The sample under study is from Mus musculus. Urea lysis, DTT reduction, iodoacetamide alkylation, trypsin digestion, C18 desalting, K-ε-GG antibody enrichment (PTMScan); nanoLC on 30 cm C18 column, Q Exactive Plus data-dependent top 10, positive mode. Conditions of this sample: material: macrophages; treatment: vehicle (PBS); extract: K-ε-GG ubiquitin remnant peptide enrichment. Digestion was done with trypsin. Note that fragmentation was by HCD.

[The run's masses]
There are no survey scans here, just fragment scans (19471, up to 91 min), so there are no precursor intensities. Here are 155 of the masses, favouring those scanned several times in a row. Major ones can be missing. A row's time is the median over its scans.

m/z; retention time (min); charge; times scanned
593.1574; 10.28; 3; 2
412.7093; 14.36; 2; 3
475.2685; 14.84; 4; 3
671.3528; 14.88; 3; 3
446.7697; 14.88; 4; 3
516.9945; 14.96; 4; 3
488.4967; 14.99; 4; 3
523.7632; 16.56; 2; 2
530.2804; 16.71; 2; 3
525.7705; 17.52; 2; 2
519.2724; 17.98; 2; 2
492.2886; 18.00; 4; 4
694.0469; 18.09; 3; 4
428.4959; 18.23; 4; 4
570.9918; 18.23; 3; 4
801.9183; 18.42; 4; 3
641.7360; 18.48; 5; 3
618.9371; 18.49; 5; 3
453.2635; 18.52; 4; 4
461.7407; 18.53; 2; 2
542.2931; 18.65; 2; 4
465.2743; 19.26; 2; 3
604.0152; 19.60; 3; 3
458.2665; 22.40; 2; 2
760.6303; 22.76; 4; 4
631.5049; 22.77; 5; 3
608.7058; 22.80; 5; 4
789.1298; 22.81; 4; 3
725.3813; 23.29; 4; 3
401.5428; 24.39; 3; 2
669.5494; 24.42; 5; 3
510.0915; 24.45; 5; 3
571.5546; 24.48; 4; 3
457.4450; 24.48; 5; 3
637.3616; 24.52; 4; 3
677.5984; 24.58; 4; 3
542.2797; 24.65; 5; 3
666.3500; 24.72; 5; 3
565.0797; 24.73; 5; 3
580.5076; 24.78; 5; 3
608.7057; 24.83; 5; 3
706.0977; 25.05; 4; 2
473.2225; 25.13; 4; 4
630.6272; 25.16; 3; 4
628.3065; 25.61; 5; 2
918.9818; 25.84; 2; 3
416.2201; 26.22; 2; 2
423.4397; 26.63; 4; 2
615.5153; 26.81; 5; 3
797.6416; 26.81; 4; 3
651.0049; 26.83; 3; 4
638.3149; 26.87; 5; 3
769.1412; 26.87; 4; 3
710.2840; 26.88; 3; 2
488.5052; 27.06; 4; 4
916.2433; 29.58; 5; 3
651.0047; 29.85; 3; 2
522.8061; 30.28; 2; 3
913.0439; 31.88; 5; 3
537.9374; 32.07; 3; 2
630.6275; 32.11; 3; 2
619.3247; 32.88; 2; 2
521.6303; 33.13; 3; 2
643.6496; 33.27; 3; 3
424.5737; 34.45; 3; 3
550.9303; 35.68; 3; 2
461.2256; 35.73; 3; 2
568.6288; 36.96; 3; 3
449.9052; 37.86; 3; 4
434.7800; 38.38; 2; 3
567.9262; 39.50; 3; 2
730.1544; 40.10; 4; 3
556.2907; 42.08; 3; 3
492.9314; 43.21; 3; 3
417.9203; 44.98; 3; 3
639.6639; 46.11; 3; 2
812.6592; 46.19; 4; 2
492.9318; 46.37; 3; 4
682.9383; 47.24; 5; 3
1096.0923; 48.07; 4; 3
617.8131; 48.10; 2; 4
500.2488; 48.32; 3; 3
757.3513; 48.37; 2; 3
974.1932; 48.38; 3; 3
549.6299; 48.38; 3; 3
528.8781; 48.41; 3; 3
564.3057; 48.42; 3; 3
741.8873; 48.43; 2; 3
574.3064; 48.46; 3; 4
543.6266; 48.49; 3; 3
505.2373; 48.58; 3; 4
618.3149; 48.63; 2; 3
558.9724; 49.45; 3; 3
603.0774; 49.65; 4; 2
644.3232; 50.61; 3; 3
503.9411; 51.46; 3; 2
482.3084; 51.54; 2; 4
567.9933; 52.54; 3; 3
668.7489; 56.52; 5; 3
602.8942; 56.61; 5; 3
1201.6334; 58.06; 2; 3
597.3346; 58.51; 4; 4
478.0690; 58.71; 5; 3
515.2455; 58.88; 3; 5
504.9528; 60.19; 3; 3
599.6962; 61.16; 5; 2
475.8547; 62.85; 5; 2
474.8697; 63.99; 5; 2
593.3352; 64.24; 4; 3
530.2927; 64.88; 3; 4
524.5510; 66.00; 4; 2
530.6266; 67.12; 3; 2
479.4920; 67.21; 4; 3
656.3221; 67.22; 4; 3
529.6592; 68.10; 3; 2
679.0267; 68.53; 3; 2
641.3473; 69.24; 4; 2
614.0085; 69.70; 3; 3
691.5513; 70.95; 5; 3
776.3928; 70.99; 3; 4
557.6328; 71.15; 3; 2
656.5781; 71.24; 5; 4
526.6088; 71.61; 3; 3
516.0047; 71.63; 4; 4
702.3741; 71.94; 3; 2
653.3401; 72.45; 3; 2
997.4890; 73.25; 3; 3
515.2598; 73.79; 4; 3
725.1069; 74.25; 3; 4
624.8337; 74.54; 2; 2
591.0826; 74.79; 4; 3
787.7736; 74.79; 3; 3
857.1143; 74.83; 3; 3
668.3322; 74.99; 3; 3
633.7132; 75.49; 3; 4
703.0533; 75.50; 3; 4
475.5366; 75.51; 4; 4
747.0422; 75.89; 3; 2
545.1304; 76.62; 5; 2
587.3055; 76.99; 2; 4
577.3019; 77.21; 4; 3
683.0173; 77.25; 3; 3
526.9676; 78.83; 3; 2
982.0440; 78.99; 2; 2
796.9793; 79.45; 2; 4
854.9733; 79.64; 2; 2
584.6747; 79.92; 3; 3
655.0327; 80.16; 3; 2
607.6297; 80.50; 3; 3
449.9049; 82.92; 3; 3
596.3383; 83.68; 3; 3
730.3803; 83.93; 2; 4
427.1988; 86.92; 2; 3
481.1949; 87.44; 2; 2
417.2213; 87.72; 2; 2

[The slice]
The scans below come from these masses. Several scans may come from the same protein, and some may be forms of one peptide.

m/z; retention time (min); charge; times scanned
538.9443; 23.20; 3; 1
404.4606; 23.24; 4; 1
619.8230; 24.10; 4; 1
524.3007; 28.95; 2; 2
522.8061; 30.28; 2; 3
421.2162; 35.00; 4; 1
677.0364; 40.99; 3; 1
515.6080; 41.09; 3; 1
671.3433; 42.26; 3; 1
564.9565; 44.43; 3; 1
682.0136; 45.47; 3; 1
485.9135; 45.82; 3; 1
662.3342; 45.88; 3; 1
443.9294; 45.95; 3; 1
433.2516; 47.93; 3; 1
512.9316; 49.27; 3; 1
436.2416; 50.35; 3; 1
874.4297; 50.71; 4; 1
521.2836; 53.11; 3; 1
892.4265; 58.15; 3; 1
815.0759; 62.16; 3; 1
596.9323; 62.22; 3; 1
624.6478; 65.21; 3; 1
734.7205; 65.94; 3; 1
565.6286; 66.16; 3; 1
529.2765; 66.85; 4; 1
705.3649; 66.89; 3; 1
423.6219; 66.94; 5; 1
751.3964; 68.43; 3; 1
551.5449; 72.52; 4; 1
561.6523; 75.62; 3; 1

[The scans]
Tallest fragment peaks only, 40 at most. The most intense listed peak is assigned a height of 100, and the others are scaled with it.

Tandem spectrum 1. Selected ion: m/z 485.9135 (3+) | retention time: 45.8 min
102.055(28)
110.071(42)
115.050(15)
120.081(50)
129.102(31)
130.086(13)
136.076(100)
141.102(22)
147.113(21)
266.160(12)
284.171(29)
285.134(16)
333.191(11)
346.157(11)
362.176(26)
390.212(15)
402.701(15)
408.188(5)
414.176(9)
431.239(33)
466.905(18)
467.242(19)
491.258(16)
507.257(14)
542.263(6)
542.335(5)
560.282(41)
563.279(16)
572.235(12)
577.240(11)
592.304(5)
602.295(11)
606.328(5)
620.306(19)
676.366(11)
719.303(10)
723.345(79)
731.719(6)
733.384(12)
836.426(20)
Suggested sequence: K[GG]FTEIYEFHK
P(correct): 0.99
Fragment matches: {"136.076": "imm Y", "723.345": "y5", "120.081": "imm F", "110.071": "imm H", "560.282": "y4", "431.239": "y3", "129.102": "y1-H2O", "284.171": "y2", "102.055": "imm E", "362.176": "y5++", "147.113": "y1", "836.426": "y6", "620.306": "b4", "285.134": "int(FH)", "491.258": "b3", "390.212": "b2", "130.086": "y1-NH3", "266.160": "y2-H2O", "733.384": "b5", "602.295": "b4-H2O", "577.240": "int(YEFH)", "414.176": "int(EFH)", "592.304": "a4"}

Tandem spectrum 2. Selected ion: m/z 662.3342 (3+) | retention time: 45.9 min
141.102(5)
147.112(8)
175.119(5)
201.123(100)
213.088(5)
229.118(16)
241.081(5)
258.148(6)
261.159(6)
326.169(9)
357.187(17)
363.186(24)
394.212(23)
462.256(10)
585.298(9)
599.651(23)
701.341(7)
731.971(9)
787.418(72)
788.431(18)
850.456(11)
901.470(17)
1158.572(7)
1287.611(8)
Suggested sequence: DINK[GG]LEEQNPDIVSEK
P(correct): 0.99
Fragment matches: {"201.123": "a2", "787.418": "y7", "363.186": "y3", "394.212": "y7++", "357.187": "int(NK[GG])", "901.470": "y8", "229.118": "b2", "462.256": "y4", "326.169": "int(PDI)", "585.298": "b4", "1287.611": "y11", "147.112": "y1", "1158.572": "y10", "258.148": "y2-H2O", "213.088": "int(PD)"}

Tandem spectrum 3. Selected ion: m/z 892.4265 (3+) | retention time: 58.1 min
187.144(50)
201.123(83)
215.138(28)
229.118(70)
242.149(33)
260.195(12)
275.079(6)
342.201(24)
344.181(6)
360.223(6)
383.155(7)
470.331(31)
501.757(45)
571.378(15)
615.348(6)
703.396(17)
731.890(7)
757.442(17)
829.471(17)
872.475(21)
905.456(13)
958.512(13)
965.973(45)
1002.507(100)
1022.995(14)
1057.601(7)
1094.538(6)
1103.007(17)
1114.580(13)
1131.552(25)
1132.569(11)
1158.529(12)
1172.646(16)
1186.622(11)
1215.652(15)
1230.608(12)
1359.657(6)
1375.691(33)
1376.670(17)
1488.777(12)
Suggested sequence: DILQC[Carbamidomethyl]NPDTEIC[Carbamidomethyl]TK[GG]DGETPLIK with an M+1 precursor
P(correct): 0.95
Fragment matches: {"201.123": "a2", "229.118": "b2", "187.144": "y3++", "965.973": "y16++", "242.149": "int(LQ)", "1375.691": "y11", "470.331": "y4", "342.201": "b3", "872.475": "y8", "757.442": "y7", "1103.007": "y18++", "571.378": "y5", "1215.652": "y10", "1022.995": "y17++", "1158.529": "y19-NH3++", "1488.777": "y12", "260.195": "y2", "344.181": "int(TEI)", "275.079": "int(C[Carbamidomethyl]N)"}

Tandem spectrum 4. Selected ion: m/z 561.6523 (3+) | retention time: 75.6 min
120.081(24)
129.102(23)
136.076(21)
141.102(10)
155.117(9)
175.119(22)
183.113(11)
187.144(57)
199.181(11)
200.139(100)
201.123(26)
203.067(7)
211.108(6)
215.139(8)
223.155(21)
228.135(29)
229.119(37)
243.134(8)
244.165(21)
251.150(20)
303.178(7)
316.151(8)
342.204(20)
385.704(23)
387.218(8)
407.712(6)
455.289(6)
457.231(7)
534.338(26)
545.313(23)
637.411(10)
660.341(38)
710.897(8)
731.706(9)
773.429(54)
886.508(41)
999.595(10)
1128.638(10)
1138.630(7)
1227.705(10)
Suggested sequence: NIEVVELLLDK[GG]GAR
P(correct): 0.99
Fragment matches: {"200.139": "a2", "773.429": "y6", "886.508": "y7", "660.341": "y5", "229.119": "int(EV)", "228.135": "b2", "201.123": "int(EV-CO)", "545.313": "y4", "175.119": "y1", "342.204": "int(IEV)", "1128.638": "y9", "999.595": "y8", "1227.705": "y10", "215.139": "int(IE-CO)", "710.897": "b12-NH3++", "243.134": "int(IE)", "387.218": "y6++", "1138.630": "b10", "457.231": "int(EVVE)", "303.178": "y3", "455.289": "int(VELL)", "211.108": "b2-NH3"}

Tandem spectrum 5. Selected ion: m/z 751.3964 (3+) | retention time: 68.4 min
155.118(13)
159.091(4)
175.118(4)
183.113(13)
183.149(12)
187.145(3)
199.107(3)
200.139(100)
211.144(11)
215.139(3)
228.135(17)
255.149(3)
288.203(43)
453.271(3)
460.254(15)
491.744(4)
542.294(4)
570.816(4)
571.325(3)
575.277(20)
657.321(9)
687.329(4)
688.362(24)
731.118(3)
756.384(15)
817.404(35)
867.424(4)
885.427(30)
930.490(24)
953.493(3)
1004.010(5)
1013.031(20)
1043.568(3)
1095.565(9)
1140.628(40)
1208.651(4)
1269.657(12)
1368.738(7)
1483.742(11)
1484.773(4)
Suggested sequence: NIPTTK[GG]DVEPLLEIDGDIR
P(correct): 0.99
Fragment matches: {"200.139": "a2", "288.203": "y2", "1140.628": "y10", "817.404": "y7", "930.490": "y8", "688.362": "y6", "1013.031": "y17++", "575.277": "y5", "228.135": "b2", "460.254": "y4", "756.384": "int(PTTK[GG]DV)", "1269.657": "y11", "183.149": "int(IP-CO)", "1483.742": "y13", "211.144": "int(IP)", "657.321": "int(PTTK[GG]D)", "1368.738": "y12", "1004.010": "y17-H2O++", "867.424": "b7-NH3", "175.118": "y1", "570.816": "y10++", "542.294": "int(PTTK[GG])", "453.271": "int(EPLL)", "1043.568": "y9", "199.107": "int(PT)"}

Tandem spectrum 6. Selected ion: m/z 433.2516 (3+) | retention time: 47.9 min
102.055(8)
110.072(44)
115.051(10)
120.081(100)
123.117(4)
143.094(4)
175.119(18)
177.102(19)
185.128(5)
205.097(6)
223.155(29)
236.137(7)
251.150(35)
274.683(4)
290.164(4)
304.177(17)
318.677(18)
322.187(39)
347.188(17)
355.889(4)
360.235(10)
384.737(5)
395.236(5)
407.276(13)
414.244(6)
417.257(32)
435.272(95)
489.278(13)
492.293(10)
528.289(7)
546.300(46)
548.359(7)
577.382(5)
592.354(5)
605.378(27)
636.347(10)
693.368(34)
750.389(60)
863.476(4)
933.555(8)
Suggested sequence: HIALLGFEK[GG]R
P(correct): 0.99
Fragment matches: {"120.081": "imm F", "435.272": "b4", "750.389": "y5", "546.300": "y3", "110.072": "imm H", "322.187": "b3", "251.150": "b2", "693.368": "y4", "417.257": "y2", "223.155": "a2", "605.378": "b6", "177.102": "int(GF-CO)", "175.119": "y1", "347.188": "y4++", "304.177": "b3-H2O", "407.276": "a4", "102.055": "imm E", "528.289": "y3-H2O", "548.359": "b5", "205.097": "int(GF)", "577.382": "a6", "185.128": "int(IA)", "863.476": "y6", "274.683": "b5++"}

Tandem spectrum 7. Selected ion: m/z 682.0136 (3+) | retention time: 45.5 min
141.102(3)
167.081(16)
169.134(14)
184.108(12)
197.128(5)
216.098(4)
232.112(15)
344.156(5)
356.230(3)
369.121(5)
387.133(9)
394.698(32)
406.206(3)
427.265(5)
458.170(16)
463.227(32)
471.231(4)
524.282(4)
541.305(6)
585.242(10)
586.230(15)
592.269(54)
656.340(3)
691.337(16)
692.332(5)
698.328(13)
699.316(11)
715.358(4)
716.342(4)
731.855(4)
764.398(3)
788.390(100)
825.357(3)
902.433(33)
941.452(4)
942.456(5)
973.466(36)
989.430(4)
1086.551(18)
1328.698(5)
Suggested sequence: QMSGAQIK[GG]IANPVEGSSGR
P(correct): 0.99
Fragment matches: {"788.390": "y8", "592.269": "y6", "973.466": "y10", "902.433": "y9", "394.698": "y8++", "463.227": "y5", "1086.551": "y11", "691.337": "y7", "458.170": "b5-NH3", "586.230": "b6-NH3", "232.112": "a2", "169.134": "int(PV-CO)", "698.328": "b7-H2O", "699.316": "b7-NH3", "585.242": "b6-H2O", "387.133": "b4-NH3", "197.128": "int(PV)", "427.265": "int(K[GG]IA)", "1328.698": "y12", "344.156": "int(SGAQ)", "216.098": "int(SGA)", "941.452": "b8-NH3", "471.231": "b8-NH3++", "716.342": "b7", "656.340": "y12-NH3++", "356.230": "int(IK[GG])", "406.206": "y4"}

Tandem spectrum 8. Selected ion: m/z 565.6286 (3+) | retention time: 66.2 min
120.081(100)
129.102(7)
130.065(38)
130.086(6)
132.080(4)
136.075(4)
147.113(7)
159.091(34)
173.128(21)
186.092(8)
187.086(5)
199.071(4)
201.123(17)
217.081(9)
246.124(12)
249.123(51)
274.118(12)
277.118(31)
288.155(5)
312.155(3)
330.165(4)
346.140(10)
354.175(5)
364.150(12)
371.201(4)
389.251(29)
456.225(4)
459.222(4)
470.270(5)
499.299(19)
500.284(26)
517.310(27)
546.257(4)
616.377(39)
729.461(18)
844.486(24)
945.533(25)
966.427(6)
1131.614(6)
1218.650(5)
Suggested sequence: FESLSWTDLVQK[GG]K
P(correct): 0.99
Fragment matches: {"120.081": "imm F", "249.123": "a2", "616.377": "y4", "159.091": "imm W", "277.118": "b2", "389.251": "y2", "517.310": "y3", "500.284": "y3-NH3", "945.533": "y7", "844.486": "y6", "173.128": "int(SL-CO)", "499.299": "y3-H2O", "729.461": "y5", "201.123": "int(SL)", "364.150": "b3", "274.118": "int(SW)", "246.124": "int(SW-CO)", "346.140": "b3-H2O", "217.081": "int(ES)", "129.102": "y1-H2O", "147.113": "y1", "966.427": "b8", "130.086": "y1-NH3", "1131.614": "y8", "288.155": "int(SLS)", "1218.650": "y9", "470.270": "int(VQK[GG])", "199.071": "int(ES-H2O)", "459.222": "b4-H2O", "371.201": "int(QK[GG])", "546.257": "b5-H2O", "330.165": "int(ESL)", "312.155": "int(ESL-H2O)"}

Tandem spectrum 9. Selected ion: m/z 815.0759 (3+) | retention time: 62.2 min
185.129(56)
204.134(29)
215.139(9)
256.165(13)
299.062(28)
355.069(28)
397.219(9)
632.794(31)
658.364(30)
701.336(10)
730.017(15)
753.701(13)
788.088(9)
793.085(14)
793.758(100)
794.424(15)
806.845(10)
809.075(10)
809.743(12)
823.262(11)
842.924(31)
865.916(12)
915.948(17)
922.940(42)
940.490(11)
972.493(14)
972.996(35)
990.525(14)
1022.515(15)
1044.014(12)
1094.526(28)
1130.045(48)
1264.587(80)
Suggested sequence: AIATK[GG]C[Carbamidomethyl]GILHPGEDFLC[Carbamidomethyl]LEGK
P(correct): 0.90
Fragment matches: {"1264.587": "y11", "185.129": "b2", "1130.045": "y19++", "922.940": "y16++", "842.924": "y15++", "632.794": "y11++", "204.134": "y2", "1094.526": "y18++", "730.017": "y18+++", "753.701": "y19+++", "256.165": "b3", "1044.014": "y17++", "809.075": "parent-H2O+++", "701.336": "y12++"}

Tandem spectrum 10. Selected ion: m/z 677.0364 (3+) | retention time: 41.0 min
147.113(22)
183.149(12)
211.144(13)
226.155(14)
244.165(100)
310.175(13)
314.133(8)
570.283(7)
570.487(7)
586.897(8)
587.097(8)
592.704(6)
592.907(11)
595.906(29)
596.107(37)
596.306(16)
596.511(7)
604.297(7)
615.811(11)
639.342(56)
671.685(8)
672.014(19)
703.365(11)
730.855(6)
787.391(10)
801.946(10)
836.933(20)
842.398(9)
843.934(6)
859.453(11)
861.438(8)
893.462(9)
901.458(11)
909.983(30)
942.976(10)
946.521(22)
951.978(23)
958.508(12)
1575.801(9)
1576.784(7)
Suggested sequence: LPTDSQAKK[GG]PETYLVPK
P(correct): 0.50
Next best: LPTDSQAK[GG]KPETYLVPK [0.50]
The site of the modification is ambiguous.
Fragment matches for the leading candidate: {"244.165": "y2", "639.342": "y16+++", "909.983": "y15++", "147.113": "y1", "946.521": "y8", "226.155": "y2-H2O", "211.144": "b2", "183.149": "a2", "958.508": "y16++", "859.453": "y14++", "703.365": "int(PETYLV)", "801.946": "y13++", "787.391": "b13++", "314.133": "int(PTD)", "604.297": "int(PETYL)", "570.283": "int(K[GG]PET)", "843.934": "b14++"}

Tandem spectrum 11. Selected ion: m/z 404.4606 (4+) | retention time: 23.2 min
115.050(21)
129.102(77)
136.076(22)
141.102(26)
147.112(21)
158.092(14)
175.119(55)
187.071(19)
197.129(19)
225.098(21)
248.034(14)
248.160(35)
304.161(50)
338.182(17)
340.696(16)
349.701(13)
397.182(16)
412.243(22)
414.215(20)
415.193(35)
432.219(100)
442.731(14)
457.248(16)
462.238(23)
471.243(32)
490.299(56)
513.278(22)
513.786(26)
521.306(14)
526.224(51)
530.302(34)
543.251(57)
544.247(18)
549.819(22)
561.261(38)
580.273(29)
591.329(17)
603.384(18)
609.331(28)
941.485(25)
Suggested sequence: IRNEK[GG]GEIEQER
P(correct): 0.99
Fragment matches: {"432.219": "y3", "543.251": "y4-H2O", "175.119": "y1", "304.161": "y2", "561.261": "y4", "415.193": "y3-NH3", "471.243": "b7++", "941.485": "b7", "462.238": "b7-H2O++", "513.278": "b4", "187.071": "int(GE)", "158.092": "y1-NH3"}

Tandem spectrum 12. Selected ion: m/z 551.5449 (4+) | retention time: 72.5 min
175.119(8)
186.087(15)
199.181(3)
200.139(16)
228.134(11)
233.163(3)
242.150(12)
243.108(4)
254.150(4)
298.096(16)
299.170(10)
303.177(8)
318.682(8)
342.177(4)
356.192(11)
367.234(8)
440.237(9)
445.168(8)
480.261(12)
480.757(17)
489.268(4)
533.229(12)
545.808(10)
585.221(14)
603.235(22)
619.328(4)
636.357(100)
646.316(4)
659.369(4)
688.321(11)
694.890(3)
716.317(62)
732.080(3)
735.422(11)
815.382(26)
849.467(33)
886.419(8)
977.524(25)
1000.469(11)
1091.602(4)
Suggested sequence: C[Carbamidomethyl]HFSALVANIIQNVPVHQR
P(correct): 0.99
Fragment matches: {"636.357": "y5", "716.317": "b6", "849.467": "y7", "815.382": "b7", "977.524": "y8", "603.235": "b5", "480.757": "y8-NH3++", "298.096": "b2", "200.139": "int(NI-CO)", "186.087": "int(AN)", "585.221": "b5-H2O", "242.150": "int(IQ)", "735.422": "y6", "1000.469": "b9", "688.321": "a6", "356.192": "int(IQN)", "228.134": "int(NI)", "545.808": "y9++", "299.170": "int(ANI)", "440.237": "y3", "175.119": "y1", "886.419": "b8", "445.168": "b3", "303.177": "y2", "318.682": "y5++", "243.108": "int(QN)", "619.328": "y5-NH3", "489.268": "y8++", "342.177": "int(QNV)", "659.369": "y11++", "694.890": "y12++"}

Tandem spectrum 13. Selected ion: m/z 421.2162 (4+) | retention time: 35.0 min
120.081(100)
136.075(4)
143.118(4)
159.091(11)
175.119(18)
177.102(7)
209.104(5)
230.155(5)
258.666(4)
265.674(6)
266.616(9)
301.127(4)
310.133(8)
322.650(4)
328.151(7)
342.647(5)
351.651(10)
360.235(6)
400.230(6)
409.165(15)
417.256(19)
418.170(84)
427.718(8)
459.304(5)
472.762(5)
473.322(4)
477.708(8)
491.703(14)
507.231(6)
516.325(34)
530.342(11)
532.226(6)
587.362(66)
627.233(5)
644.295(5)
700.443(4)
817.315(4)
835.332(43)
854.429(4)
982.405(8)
Suggested sequence: HAHADSTDFLAVK[GG]R
P(correct): 0.99
Fragment matches: {"120.081": "imm F", "418.170": "b8++", "587.362": "y4", "835.332": "b8", "516.325": "y3", "417.256": "y2", "175.119": "y1", "409.165": "b8-H2O++", "491.703": "b9++", "351.651": "b7-H2O++", "266.616": "b5++", "982.405": "b9", "310.133": "b6++", "328.151": "b3-H2O", "400.230": "y2-NH3", "532.226": "b5", "209.104": "b2", "700.443": "y5", "301.127": "b6-H2O++", "817.315": "b8-H2O", "258.666": "y3++"}

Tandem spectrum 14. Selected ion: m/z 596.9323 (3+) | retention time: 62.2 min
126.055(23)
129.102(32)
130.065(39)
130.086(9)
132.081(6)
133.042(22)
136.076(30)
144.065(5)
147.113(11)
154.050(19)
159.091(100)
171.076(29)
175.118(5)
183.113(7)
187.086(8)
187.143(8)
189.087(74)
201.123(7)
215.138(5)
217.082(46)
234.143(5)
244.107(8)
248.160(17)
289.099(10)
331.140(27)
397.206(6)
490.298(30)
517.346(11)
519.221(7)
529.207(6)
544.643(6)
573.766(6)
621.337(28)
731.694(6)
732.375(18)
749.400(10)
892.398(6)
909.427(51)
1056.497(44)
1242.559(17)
Suggested sequence: SESGWWFC[Carbamidomethyl]QMK[GG]TK
P(correct): 0.99
Fragment matches: {"159.091": "imm W", "189.087": "a2", "909.427": "y6", "217.082": "b2", "1056.497": "y7", "129.102": "y1-H2O", "490.298": "y3", "621.337": "y4", "331.140": "int(SGW)", "133.042": "imm C(cam)", "732.375": "y5-NH3", "248.160": "y2", "147.113": "y1", "749.400": "y5", "289.099": "int(C[Carbamidomethyl]Q)", "130.086": "y1-NH3", "244.107": "int(GW)", "892.398": "y6-NH3", "529.207": "b5-H2O"}

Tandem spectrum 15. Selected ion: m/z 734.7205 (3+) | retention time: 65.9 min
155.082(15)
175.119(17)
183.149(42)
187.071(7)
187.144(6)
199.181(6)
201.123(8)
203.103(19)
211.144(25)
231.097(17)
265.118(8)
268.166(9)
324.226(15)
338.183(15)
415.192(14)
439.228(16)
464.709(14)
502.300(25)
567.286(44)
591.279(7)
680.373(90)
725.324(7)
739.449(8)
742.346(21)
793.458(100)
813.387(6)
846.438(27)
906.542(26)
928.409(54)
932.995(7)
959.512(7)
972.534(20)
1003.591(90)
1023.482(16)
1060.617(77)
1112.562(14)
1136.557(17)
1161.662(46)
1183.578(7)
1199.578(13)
Suggested sequence: DGK[GG]NNVADITGPIILQTYR
P(correct): 0.99
Fragment matches: {"793.458": "y6", "1003.591": "y8", "680.373": "y5", "1060.617": "y9", "928.409": "b8", "1161.662": "y10", "567.286": "y4", "183.149": "int(PI-CO)", "906.542": "y7", "502.300": "y8++", "211.144": "int(PI)", "742.346": "b6", "175.119": "y1", "439.228": "y3", "1023.482": "b9-H2O", "155.082": "int(GP)", "338.183": "y2", "324.226": "int(PII)", "415.192": "b3", "464.709": "b8++", "1199.578": "b11", "268.166": "int(GPI)", "265.118": "b4++", "187.071": "int(AD)", "725.324": "b6-NH3", "591.279": "b11-H2O++", "932.995": "b17++", "813.387": "b7"}

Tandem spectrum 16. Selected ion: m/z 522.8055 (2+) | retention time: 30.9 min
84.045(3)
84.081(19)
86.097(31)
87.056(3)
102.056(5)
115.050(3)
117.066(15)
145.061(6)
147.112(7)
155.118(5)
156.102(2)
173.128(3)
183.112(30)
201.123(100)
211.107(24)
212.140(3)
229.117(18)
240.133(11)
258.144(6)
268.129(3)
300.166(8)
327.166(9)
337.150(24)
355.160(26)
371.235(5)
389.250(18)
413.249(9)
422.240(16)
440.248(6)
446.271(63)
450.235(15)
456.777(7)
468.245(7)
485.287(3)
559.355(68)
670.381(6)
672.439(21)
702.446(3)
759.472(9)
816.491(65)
Suggested sequence: EVGSIIGK[GG]K
P(correct): 0.95
Fragment matches: {"201.123": "a2", "559.355": "y4", "816.491": "y7", "446.271": "y3", "86.097": "imm L/I", "355.160": "b4-H2O", "211.107": "b2-H2O", "672.439": "y5", "84.081": "imm K-NH3", "229.117": "b2", "389.250": "y2", "117.066": "int(GS-CO)", "759.472": "y6", "413.249": "int(IGK[GG])", "300.166": "int(GK[GG])", "147.112": "y1", "468.245": "b5-H2O", "258.144": "a3", "145.061": "int(GS)", "371.235": "y6-H2O++", "102.056": "a1", "268.129": "b3-H2O", "84.045": "imm E-H2O"}

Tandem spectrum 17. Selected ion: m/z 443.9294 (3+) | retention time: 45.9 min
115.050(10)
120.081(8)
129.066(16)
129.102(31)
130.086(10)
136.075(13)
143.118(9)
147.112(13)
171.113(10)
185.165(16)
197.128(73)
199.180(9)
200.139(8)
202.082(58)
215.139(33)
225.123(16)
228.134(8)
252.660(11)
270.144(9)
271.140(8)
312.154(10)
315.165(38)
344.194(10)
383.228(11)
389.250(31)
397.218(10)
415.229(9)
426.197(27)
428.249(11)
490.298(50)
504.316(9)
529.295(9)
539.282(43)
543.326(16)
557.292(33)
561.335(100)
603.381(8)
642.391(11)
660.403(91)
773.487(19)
Suggested sequence: EISNLLVATK[GG]K
P(correct): 0.99
Fragment matches: {"561.335": "y4", "660.403": "y5", "202.082": "int(SN)", "490.298": "y3", "539.282": "b5-H2O", "315.165": "int(ISN)", "557.292": "b5", "215.139": "a2", "129.102": "y1-H2O", "389.250": "y2", "426.197": "b4-H2O", "773.487": "y6", "225.123": "b2-H2O", "543.326": "y4-H2O", "147.112": "y1", "642.391": "y5-H2O", "428.249": "int(ISNL)", "344.194": "int(TK[GG])", "397.218": "int(ATK[GG]-H2O)", "130.086": "y1-NH3", "171.113": "int(VA)", "312.154": "b3-H2O", "529.295": "a5", "415.229": "int(ATK[GG])", "143.118": "int(VA-CO)", "200.139": "int(NL-CO)", "228.134": "int(NL)"}

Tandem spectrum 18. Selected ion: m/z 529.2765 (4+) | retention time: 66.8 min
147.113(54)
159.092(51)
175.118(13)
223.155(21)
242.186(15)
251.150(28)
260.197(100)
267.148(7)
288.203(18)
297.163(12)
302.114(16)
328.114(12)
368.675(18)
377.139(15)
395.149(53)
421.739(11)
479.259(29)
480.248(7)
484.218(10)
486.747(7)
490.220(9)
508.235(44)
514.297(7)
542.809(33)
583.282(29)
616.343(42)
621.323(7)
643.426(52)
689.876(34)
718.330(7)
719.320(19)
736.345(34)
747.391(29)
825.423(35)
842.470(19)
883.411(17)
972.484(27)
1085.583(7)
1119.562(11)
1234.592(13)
Suggested sequence: C[Carbamidomethyl]PHLLDFFK[GG]VRPDDLK
P(correct): 0.99
Fragment matches: {"260.197": "y2", "147.113": "y1", "395.149": "b3", "508.235": "b4", "616.343": "y9++", "736.345": "b6", "689.876": "y10++", "542.809": "y8++", "747.391": "y11++", "479.259": "int(HLLD)", "251.150": "int(HL)", "223.155": "int(HL-CO)", "842.470": "y7", "368.675": "b6++", "883.411": "b7", "242.186": "y2-H2O", "377.139": "b3-H2O", "328.114": "int(PDD)", "421.739": "y7++", "484.218": "int(RPDD)", "490.220": "b4-H2O", "621.323": "b5", "718.330": "b6-H2O"}

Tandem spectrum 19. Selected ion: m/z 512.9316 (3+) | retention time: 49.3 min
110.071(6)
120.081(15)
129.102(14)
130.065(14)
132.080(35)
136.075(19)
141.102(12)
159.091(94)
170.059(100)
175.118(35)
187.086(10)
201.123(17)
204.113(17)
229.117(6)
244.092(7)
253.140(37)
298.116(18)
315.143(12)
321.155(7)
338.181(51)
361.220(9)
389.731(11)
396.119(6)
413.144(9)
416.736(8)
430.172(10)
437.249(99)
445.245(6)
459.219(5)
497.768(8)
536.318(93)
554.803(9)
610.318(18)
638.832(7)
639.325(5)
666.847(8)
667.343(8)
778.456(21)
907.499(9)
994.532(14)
Suggested sequence: WQDLSEK[GG]VVYR
P(correct): 0.99
Fragment matches: {"437.249": "y3", "159.091": "imm W", "536.318": "y4", "338.181": "y2", "175.118": "y1", "778.456": "y5", "136.075": "imm Y", "298.116": "b2-NH3", "201.123": "int(LS)", "994.532": "y7", "315.143": "b2", "389.731": "y5++", "430.172": "b3", "907.499": "y6", "413.144": "b3-NH3", "667.343": "y10-NH3++", "497.768": "y7++", "666.847": "y10-H2O++", "321.155": "y2-NH3", "244.092": "int(QD)", "445.245": "y6-H2O++", "229.117": "int(DL)", "459.219": "int(SEK[GG])"}

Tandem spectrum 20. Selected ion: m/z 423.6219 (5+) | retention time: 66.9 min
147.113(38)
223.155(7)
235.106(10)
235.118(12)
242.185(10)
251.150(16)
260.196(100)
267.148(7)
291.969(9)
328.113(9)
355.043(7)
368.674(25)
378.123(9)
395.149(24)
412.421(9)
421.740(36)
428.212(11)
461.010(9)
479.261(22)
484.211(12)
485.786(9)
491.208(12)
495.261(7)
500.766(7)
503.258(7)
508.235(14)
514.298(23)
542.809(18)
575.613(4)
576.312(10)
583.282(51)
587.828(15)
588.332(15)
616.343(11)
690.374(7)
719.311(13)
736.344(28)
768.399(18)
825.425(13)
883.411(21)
The same neutral mass as scan 18, at another charge and at about the same time. Recurring here: scan 18's b6, b6++, b7, y1, y2, y7++, y8++ and y9++.
Suggested sequence: C[Carbamidomethyl]PHLLDFFK[GG]VRPDDLK
P(correct): 0.99
Fragment matches: {"260.196": "y2", "147.113": "y1", "421.740": "y7++", "736.344": "b6", "368.674": "b6++", "395.149": "b3", "479.261": "int(HLLD)", "883.411": "b7", "542.809": "y8++", "251.150": "int(HL)", "508.235": "b4", "235.118": "int(PH)", "484.211": "int(RPDD)", "616.343": "y9++", "242.185": "y2-H2O", "576.312": "int(PHLLD)", "328.113": "int(PDD)", "223.155": "int(HL-CO)"}

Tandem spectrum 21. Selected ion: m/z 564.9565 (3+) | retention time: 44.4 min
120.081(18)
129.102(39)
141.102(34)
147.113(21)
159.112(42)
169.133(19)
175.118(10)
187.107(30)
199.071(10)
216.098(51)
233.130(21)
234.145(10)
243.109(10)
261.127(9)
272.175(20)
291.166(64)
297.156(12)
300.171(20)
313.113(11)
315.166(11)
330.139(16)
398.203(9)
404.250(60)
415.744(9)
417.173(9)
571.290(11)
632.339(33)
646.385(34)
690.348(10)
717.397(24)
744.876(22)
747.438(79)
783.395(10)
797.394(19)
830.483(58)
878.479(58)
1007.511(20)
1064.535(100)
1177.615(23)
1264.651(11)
Suggested sequence: VSQNSLGEMTK[GG]LGSK
P(correct): 0.99
Fragment matches: {"1064.535": "y9", "747.438": "y6", "291.166": "y3", "404.250": "y4", "878.479": "y7", "216.098": "int(SQ)", "159.112": "a2", "129.102": "y1-H2O", "646.385": "y5", "187.107": "b2", "1177.615": "y10", "744.876": "y13-H2O++", "147.113": "y1", "1007.511": "y8", "797.394": "y14++", "330.139": "int(SQN)", "297.156": "b3-H2O", "315.166": "b3", "1264.651": "y11", "243.109": "int(QN)", "234.145": "y2", "417.173": "int(SQNS)"}

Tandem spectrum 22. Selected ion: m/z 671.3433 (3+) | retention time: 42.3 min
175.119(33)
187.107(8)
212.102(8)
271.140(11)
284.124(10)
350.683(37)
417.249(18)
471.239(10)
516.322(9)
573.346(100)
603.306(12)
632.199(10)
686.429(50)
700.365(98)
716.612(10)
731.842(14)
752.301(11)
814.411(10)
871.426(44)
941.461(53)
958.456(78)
Suggested sequence: LK[GG]TSPNEGLSGNPADLER
P(correct): 0.90
Fragment matches: {"700.365": "y6", "958.456": "y9", "941.461": "b8", "871.426": "y8", "350.683": "y6++", "175.119": "y1", "417.249": "y3", "603.306": "y5", "814.411": "y7", "471.239": "b8++", "284.124": "int(PAD)", "212.102": "int(PN)"}

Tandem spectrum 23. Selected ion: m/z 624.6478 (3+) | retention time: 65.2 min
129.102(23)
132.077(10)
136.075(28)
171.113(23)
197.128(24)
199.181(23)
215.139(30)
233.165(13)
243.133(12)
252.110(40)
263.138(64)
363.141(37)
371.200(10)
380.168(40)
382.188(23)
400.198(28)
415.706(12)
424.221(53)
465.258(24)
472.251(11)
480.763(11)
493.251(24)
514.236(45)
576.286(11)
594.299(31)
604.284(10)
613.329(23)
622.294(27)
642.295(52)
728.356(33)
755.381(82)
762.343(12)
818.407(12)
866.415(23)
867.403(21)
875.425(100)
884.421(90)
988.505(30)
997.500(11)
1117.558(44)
Suggested sequence: LGAK[GG]EDFLEIQNHPF
P(correct): 0.99
Fragment matches: {"875.425": "b7", "884.421": "y7", "755.381": "y6", "263.138": "y2", "642.295": "y5", "514.236": "y4", "1117.558": "b9", "380.168": "int(QNH)", "252.110": "int(NH)", "728.356": "b6", "215.139": "int(LE-CO)", "988.505": "b8", "400.198": "y3", "493.251": "int(IQNH)", "613.329": "b5", "866.415": "y7-H2O", "382.188": "y3-H2O", "171.113": "b2", "867.403": "y7-NH3", "243.133": "int(LE)", "997.500": "y8", "371.200": "int(GAK[GG])"}

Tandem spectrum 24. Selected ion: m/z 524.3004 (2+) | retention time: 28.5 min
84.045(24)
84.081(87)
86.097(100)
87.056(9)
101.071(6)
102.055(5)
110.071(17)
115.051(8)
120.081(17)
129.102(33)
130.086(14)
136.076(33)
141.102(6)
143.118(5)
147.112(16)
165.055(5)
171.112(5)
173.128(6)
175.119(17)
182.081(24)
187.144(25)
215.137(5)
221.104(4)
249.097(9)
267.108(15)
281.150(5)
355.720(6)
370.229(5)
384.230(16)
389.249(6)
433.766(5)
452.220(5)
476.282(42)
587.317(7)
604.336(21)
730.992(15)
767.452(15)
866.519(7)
Suggested sequence: none found

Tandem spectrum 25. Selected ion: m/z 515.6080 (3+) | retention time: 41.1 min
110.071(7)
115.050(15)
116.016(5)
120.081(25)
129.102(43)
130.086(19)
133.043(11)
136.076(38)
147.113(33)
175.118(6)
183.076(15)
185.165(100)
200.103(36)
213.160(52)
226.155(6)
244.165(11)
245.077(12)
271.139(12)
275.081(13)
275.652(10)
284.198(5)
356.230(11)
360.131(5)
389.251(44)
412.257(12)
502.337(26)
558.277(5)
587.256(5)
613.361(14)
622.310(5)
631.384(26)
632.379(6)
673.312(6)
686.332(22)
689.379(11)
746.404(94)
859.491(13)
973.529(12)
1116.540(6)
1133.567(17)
Suggested sequence: VLAQC[Carbamidomethyl]NIDELK[GG]K
P(correct): 0.99
Fragment matches: {"185.165": "a2", "746.404": "y5", "213.160": "b2", "389.251": "y2", "129.102": "y1-H2O", "200.103": "int(AQ)", "147.113": "y1", "631.384": "y4", "502.337": "y3", "686.332": "b6", "130.086": "y1-NH3", "1133.567": "y8", "613.361": "y4-H2O", "275.081": "int(C[Carbamidomethyl]N)", "859.491": "y6", "973.529": "y7", "245.077": "int(DE)", "412.257": "b4", "133.043": "imm C(cam)", "356.230": "int(LK[GG])", "1116.540": "y8-NH3", "284.198": "b3", "622.310": "y9-H2O++", "558.277": "y8-H2O++"}

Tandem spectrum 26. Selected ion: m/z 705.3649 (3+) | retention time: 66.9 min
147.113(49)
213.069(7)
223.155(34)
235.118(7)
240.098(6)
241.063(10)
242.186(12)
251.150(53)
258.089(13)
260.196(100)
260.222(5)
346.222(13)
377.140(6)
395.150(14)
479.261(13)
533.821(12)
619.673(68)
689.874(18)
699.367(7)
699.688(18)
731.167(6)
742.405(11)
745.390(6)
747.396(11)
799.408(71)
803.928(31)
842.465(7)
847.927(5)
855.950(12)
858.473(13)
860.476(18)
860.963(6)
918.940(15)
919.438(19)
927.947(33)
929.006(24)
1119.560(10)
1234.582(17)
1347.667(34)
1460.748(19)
Same neutral mass as scan 20, at another charge and at about the same time. Recurring here: scan 20's b3, y1 and y2.
Suggested sequence: C[Carbamidomethyl]PHLLDFFK[GG]VRPDDLK
P(correct): 0.99
Fragment matches: {"260.196": "y2", "619.673": "y14+++", "251.150": "int(HL)", "147.113": "y1", "223.155": "int(HL-CO)", "927.947": "b14++", "803.928": "y12++", "929.006": "y14++", "919.438": "b14-NH3++", "689.874": "y10++", "860.476": "y13++", "699.688": "parent-NH3+++", "918.940": "b14-H2O++", "395.150": "b3", "258.089": "b2", "479.261": "int(HLLD)", "242.186": "y2-H2O", "747.396": "y11++", "699.367": "parent-H2O+++", "235.118": "int(PH)", "842.465": "y7", "377.140": "b3-H2O"}

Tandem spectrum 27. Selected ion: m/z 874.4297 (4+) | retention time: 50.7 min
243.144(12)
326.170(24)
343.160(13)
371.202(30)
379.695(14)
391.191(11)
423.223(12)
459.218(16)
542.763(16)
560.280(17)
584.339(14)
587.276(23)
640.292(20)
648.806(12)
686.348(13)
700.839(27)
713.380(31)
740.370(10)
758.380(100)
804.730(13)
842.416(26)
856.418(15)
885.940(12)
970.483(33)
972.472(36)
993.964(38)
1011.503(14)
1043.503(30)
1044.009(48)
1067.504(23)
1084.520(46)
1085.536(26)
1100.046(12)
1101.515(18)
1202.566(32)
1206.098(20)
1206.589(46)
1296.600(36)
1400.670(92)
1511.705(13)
Suggested sequence: DINKLEEQNPDIVSEK[GG]QPTTEVDPTHFEK
P(correct): 0.99
Fragment matches: {"758.380": "y6", "1400.670": "y12", "1044.009": "y17++ 13C", "1084.520": "b9", "993.964": "y16++", "1296.600": "b11", "972.472": "y8", "970.483": "b8", "1202.566": "y10", "713.380": "b6", "1043.503": "y17++", "371.202": "int(K[GG]Q)", "700.839": "y12++", "842.416": "b7", "326.170": "int(PDI)", "1067.504": "b9-NH3", "587.276": "int(SEK[GG]Q)", "640.292": "b11-NH3++", "1206.098": "y20++", "1101.515": "y9", "560.280": "y4", "542.763": "b9++", "459.218": "int(SEK[GG])", "584.339": "b5", "379.695": "y6++", "1511.705": "y13-NH3", "343.160": "b3", "885.940": "y14++", "1100.046": "y18++", "648.806": "b11++", "243.144": "int(NK)", "423.223": "y3", "740.370": "y6-H2O"}

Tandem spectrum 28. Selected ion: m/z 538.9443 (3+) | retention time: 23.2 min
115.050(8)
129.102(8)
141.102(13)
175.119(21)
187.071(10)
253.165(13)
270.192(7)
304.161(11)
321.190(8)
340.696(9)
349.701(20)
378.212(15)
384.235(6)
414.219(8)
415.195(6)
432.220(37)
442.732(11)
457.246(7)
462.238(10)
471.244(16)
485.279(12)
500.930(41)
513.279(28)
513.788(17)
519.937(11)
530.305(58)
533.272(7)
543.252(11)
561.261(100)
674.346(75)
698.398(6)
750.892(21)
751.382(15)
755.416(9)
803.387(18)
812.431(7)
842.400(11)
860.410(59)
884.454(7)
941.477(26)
The same neutral mass as scan 11, in a different charge state and at about the same time. Recurring here: that scan's b4, b7, b7++, y1, y2, y3 and y4.
Suggested sequence: IRNEK[GG]GEIEQER
P(correct): 0.99
Fragment matches: {"561.261": "y4", "674.346": "y5", "860.410": "y7", "432.220": "y3", "513.279": "b4", "941.477": "b7", "175.119": "y1", "803.387": "y6", "471.244": "b7++", "378.212": "b5++", "253.165": "b2-NH3", "842.400": "y7-H2O", "304.161": "y2", "543.252": "y4-H2O", "187.071": "int(GE)", "462.238": "b7-H2O++", "755.416": "b5", "270.192": "b2", "533.272": "parent-NH3+++", "812.431": "b6", "384.235": "b3", "415.195": "y3-NH3"}

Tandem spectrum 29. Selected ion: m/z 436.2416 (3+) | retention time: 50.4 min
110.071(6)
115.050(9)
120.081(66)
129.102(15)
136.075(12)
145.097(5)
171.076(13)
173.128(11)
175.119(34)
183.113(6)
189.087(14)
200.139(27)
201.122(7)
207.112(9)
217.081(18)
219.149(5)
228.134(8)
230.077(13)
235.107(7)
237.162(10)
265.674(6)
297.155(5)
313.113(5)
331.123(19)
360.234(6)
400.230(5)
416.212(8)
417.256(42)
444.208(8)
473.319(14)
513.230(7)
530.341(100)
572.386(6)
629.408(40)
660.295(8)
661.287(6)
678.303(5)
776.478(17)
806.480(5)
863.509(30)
Suggested sequence: TDNISFVLK[GG]R
P(correct): 0.99
Fragment matches: {"530.341": "y3", "120.081": "imm F", "417.256": "y2", "629.408": "y4", "175.119": "y1", "863.509": "y6", "200.139": "int(NI-CO)", "331.123": "b3", "217.081": "b2", "776.478": "y5", "189.087": "a2", "230.077": "int(DN)", "173.128": "int(IS-CO)", "207.112": "int(SF-CO)", "444.208": "b4", "660.295": "b6-H2O", "228.134": "int(NI)", "416.212": "a4", "235.107": "int(SF)", "201.122": "int(IS)", "513.230": "b5-H2O", "661.287": "b6-NH3", "183.113": "int(IS-H2O)", "265.674": "y3++", "678.303": "b6", "400.230": "y2-NH3", "313.113": "b3-H2O"}

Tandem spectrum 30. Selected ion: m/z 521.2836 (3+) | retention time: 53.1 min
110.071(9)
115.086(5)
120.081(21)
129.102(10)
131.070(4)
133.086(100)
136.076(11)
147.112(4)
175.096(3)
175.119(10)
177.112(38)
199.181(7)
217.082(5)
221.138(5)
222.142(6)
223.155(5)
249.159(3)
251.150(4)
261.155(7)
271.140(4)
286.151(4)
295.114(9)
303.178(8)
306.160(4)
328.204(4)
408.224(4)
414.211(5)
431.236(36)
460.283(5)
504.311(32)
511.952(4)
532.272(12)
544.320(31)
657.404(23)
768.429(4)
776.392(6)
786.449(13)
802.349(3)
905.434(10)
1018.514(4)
Suggested sequence: TK[GG]STPFELIQQR
P(correct): 0.99
Fragment matches: {"431.236": "y3", "544.320": "y4", "657.404": "y5", "120.081": "imm F", "786.449": "y6", "532.272": "b4", "175.119": "y1", "905.434": "b7", "303.178": "y2", "776.392": "b6", "414.211": "y3-NH3", "768.429": "y6-H2O", "1018.514": "b8", "286.151": "y2-NH3", "306.160": "b5-H2O++"}

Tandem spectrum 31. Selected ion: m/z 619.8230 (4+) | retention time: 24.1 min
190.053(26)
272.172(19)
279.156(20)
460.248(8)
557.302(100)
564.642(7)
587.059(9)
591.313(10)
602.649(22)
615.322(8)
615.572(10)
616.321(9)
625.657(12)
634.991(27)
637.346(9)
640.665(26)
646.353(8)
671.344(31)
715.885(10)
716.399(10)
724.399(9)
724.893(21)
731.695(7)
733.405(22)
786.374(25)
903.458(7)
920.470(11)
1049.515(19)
Suggested sequence: RRPGRPGPLSTDGTK[GG]DNPSTPR
P(correct): 0.90
Fragment matches: {"557.302": "y5", "671.344": "y6", "640.665": "b17+++", "786.374": "y7", "602.649": "b16+++", "724.893": "b14++", "279.156": "y5++", "272.172": "y2", "715.885": "b14-H2O++", "615.572": "parent-NH3++++", "637.346": "b12-NH3++", "615.322": "parent-H2O++++", "460.248": "y4", "903.458": "b16++"}

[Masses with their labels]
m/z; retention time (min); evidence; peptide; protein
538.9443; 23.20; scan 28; IRNEK[GG]GEIEQER; Atp2b1 (or a close relative)
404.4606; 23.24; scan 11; IRNEK[GG]GEIEQER; Atp2b1 (or a close relative)
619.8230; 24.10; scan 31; RRPGRPGPLSTDGTK[GG]DNPSTPR; Ncf1
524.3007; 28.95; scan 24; unknown; -
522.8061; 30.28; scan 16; EVGSIIGK[GG]K; Pcbp1 (or a close relative)
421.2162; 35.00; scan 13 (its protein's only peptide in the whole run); HAHADSTDFLAVK[GG]R; Recql4 (rests on one peptide)
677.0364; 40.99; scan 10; LPTDSQAKK[GG]PETYLVPK (site uncertain); Ncf1
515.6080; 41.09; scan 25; VLAQC[Carbamidomethyl]NIDELK[GG]K; Kidins220
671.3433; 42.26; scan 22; LK[GG]TSPNEGLSGNPADLER; Atp2b1
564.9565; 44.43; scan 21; VSQNSLGEMTK[GG]LGSK; Kidins220
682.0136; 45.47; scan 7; QMSGAQIK[GG]IANPVEGSSGR; Pcbp1
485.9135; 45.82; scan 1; K[GG]FTEIYEFHK; Ncf1
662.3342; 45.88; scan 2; DINK[GG]LEEQNPDIVSEK; Jak1
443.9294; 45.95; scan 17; EISNLLVATK[GG]K; Jak1
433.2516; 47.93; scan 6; HIALLGFEK[GG]R; Ncf1
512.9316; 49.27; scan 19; WQDLSEK[GG]VVYR; Ncf1
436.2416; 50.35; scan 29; TDNISFVLK[GG]R; Jak1
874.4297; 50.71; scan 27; DINKLEEQNPDIVSEK[GG]QPTTEVDPTHFEK; Jak1
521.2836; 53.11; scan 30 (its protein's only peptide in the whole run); TK[GG]STPFELIQQR; Ptpn22 (rests on one peptide)
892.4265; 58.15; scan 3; DILQC[Carbamidomethyl]NPDTEIC[Carbamidomethyl]TK[GG]DGETPLIK with an M+1 precursor; Kidins220
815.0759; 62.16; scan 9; AIATK[GG]C[Carbamidomethyl]GILHPGEDFLC[Carbamidomethyl]LEGK; Atp2b1
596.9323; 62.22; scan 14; SESGWWFC[Carbamidomethyl]QMK[GG]TK; Ncf1
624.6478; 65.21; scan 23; LGAK[GG]EDFLEIQNHPF; Sgk3
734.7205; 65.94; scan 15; DGK[GG]NNVADITGPIILQTYR; Ncf1
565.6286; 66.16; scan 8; FESLSWTDLVQK[GG]K; Sgk3
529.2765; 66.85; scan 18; C[Carbamidomethyl]PHLLDFFK[GG]VRPDDLK; Ncf1
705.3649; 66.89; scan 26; C[Carbamidomethyl]PHLLDFFK[GG]VRPDDLK; Ncf1
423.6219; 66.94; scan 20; C[Carbamidomethyl]PHLLDFFK[GG]VRPDDLK; Ncf1
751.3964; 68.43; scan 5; NIPTTK[GG]DVEPLLEIDGDIR; Kidins220
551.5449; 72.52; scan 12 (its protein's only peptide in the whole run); C[Carbamidomethyl]HFSALVANIIQNVPVHQR; Fryl (rests on one peptide)
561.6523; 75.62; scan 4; NIEVVELLLDK[GG]GAR; Kidins220

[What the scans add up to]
- Scans 1, 6, 10, 14, 15, 18, 19, 20, 26 and 31: 8 peptides of Neutrophil cytosol factor 1 (Ncf1, Q09014). These scans cover residues 8-17, 32-52, 111-162, 189-201 and 337-358 of its 390 residues.
- Scans 2, 17, 27 and 29: 4 peptides of Tyrosine-protein kinase JAK1 (Jak1, P52332). These scans cover residues 532-541, 549-559 and 843-871 of its 1153 residues.
- Scans 3, 4, 5, 21 and 25: 5 peptides of Kinase D-interacting substrate of 220 kDa (Kidins220, E9Q9B7). These scans cover residues 320-341, 347-360, 881-895, 1008-1026 and 1269-1280 of its 1793 residues.
- Scans 7 and 16: 2 peptides of Poly(rC)-binding protein 1 (Pcbp1, P60335). These scans cover residues 24-32 and 307-325 of its 356 residues. 1 of the peptides could also come from a close relative.
- Scans 8 and 23: 2 peptides of Serine/threonine-protein kinase Sgk3 (Sgk3, Q9ERE3). These scans cover residues 404-431 of its 496 residues.
- Scans 9, 11, 22 and 28: 3 peptides of Plasma membrane calcium-transporting ATPase 1 (Atp2b1, G5E829). These scans cover residues 63-80, 717-737 and 743-754 of its 1220 residues. 1 of the peptides could also come from a close relative.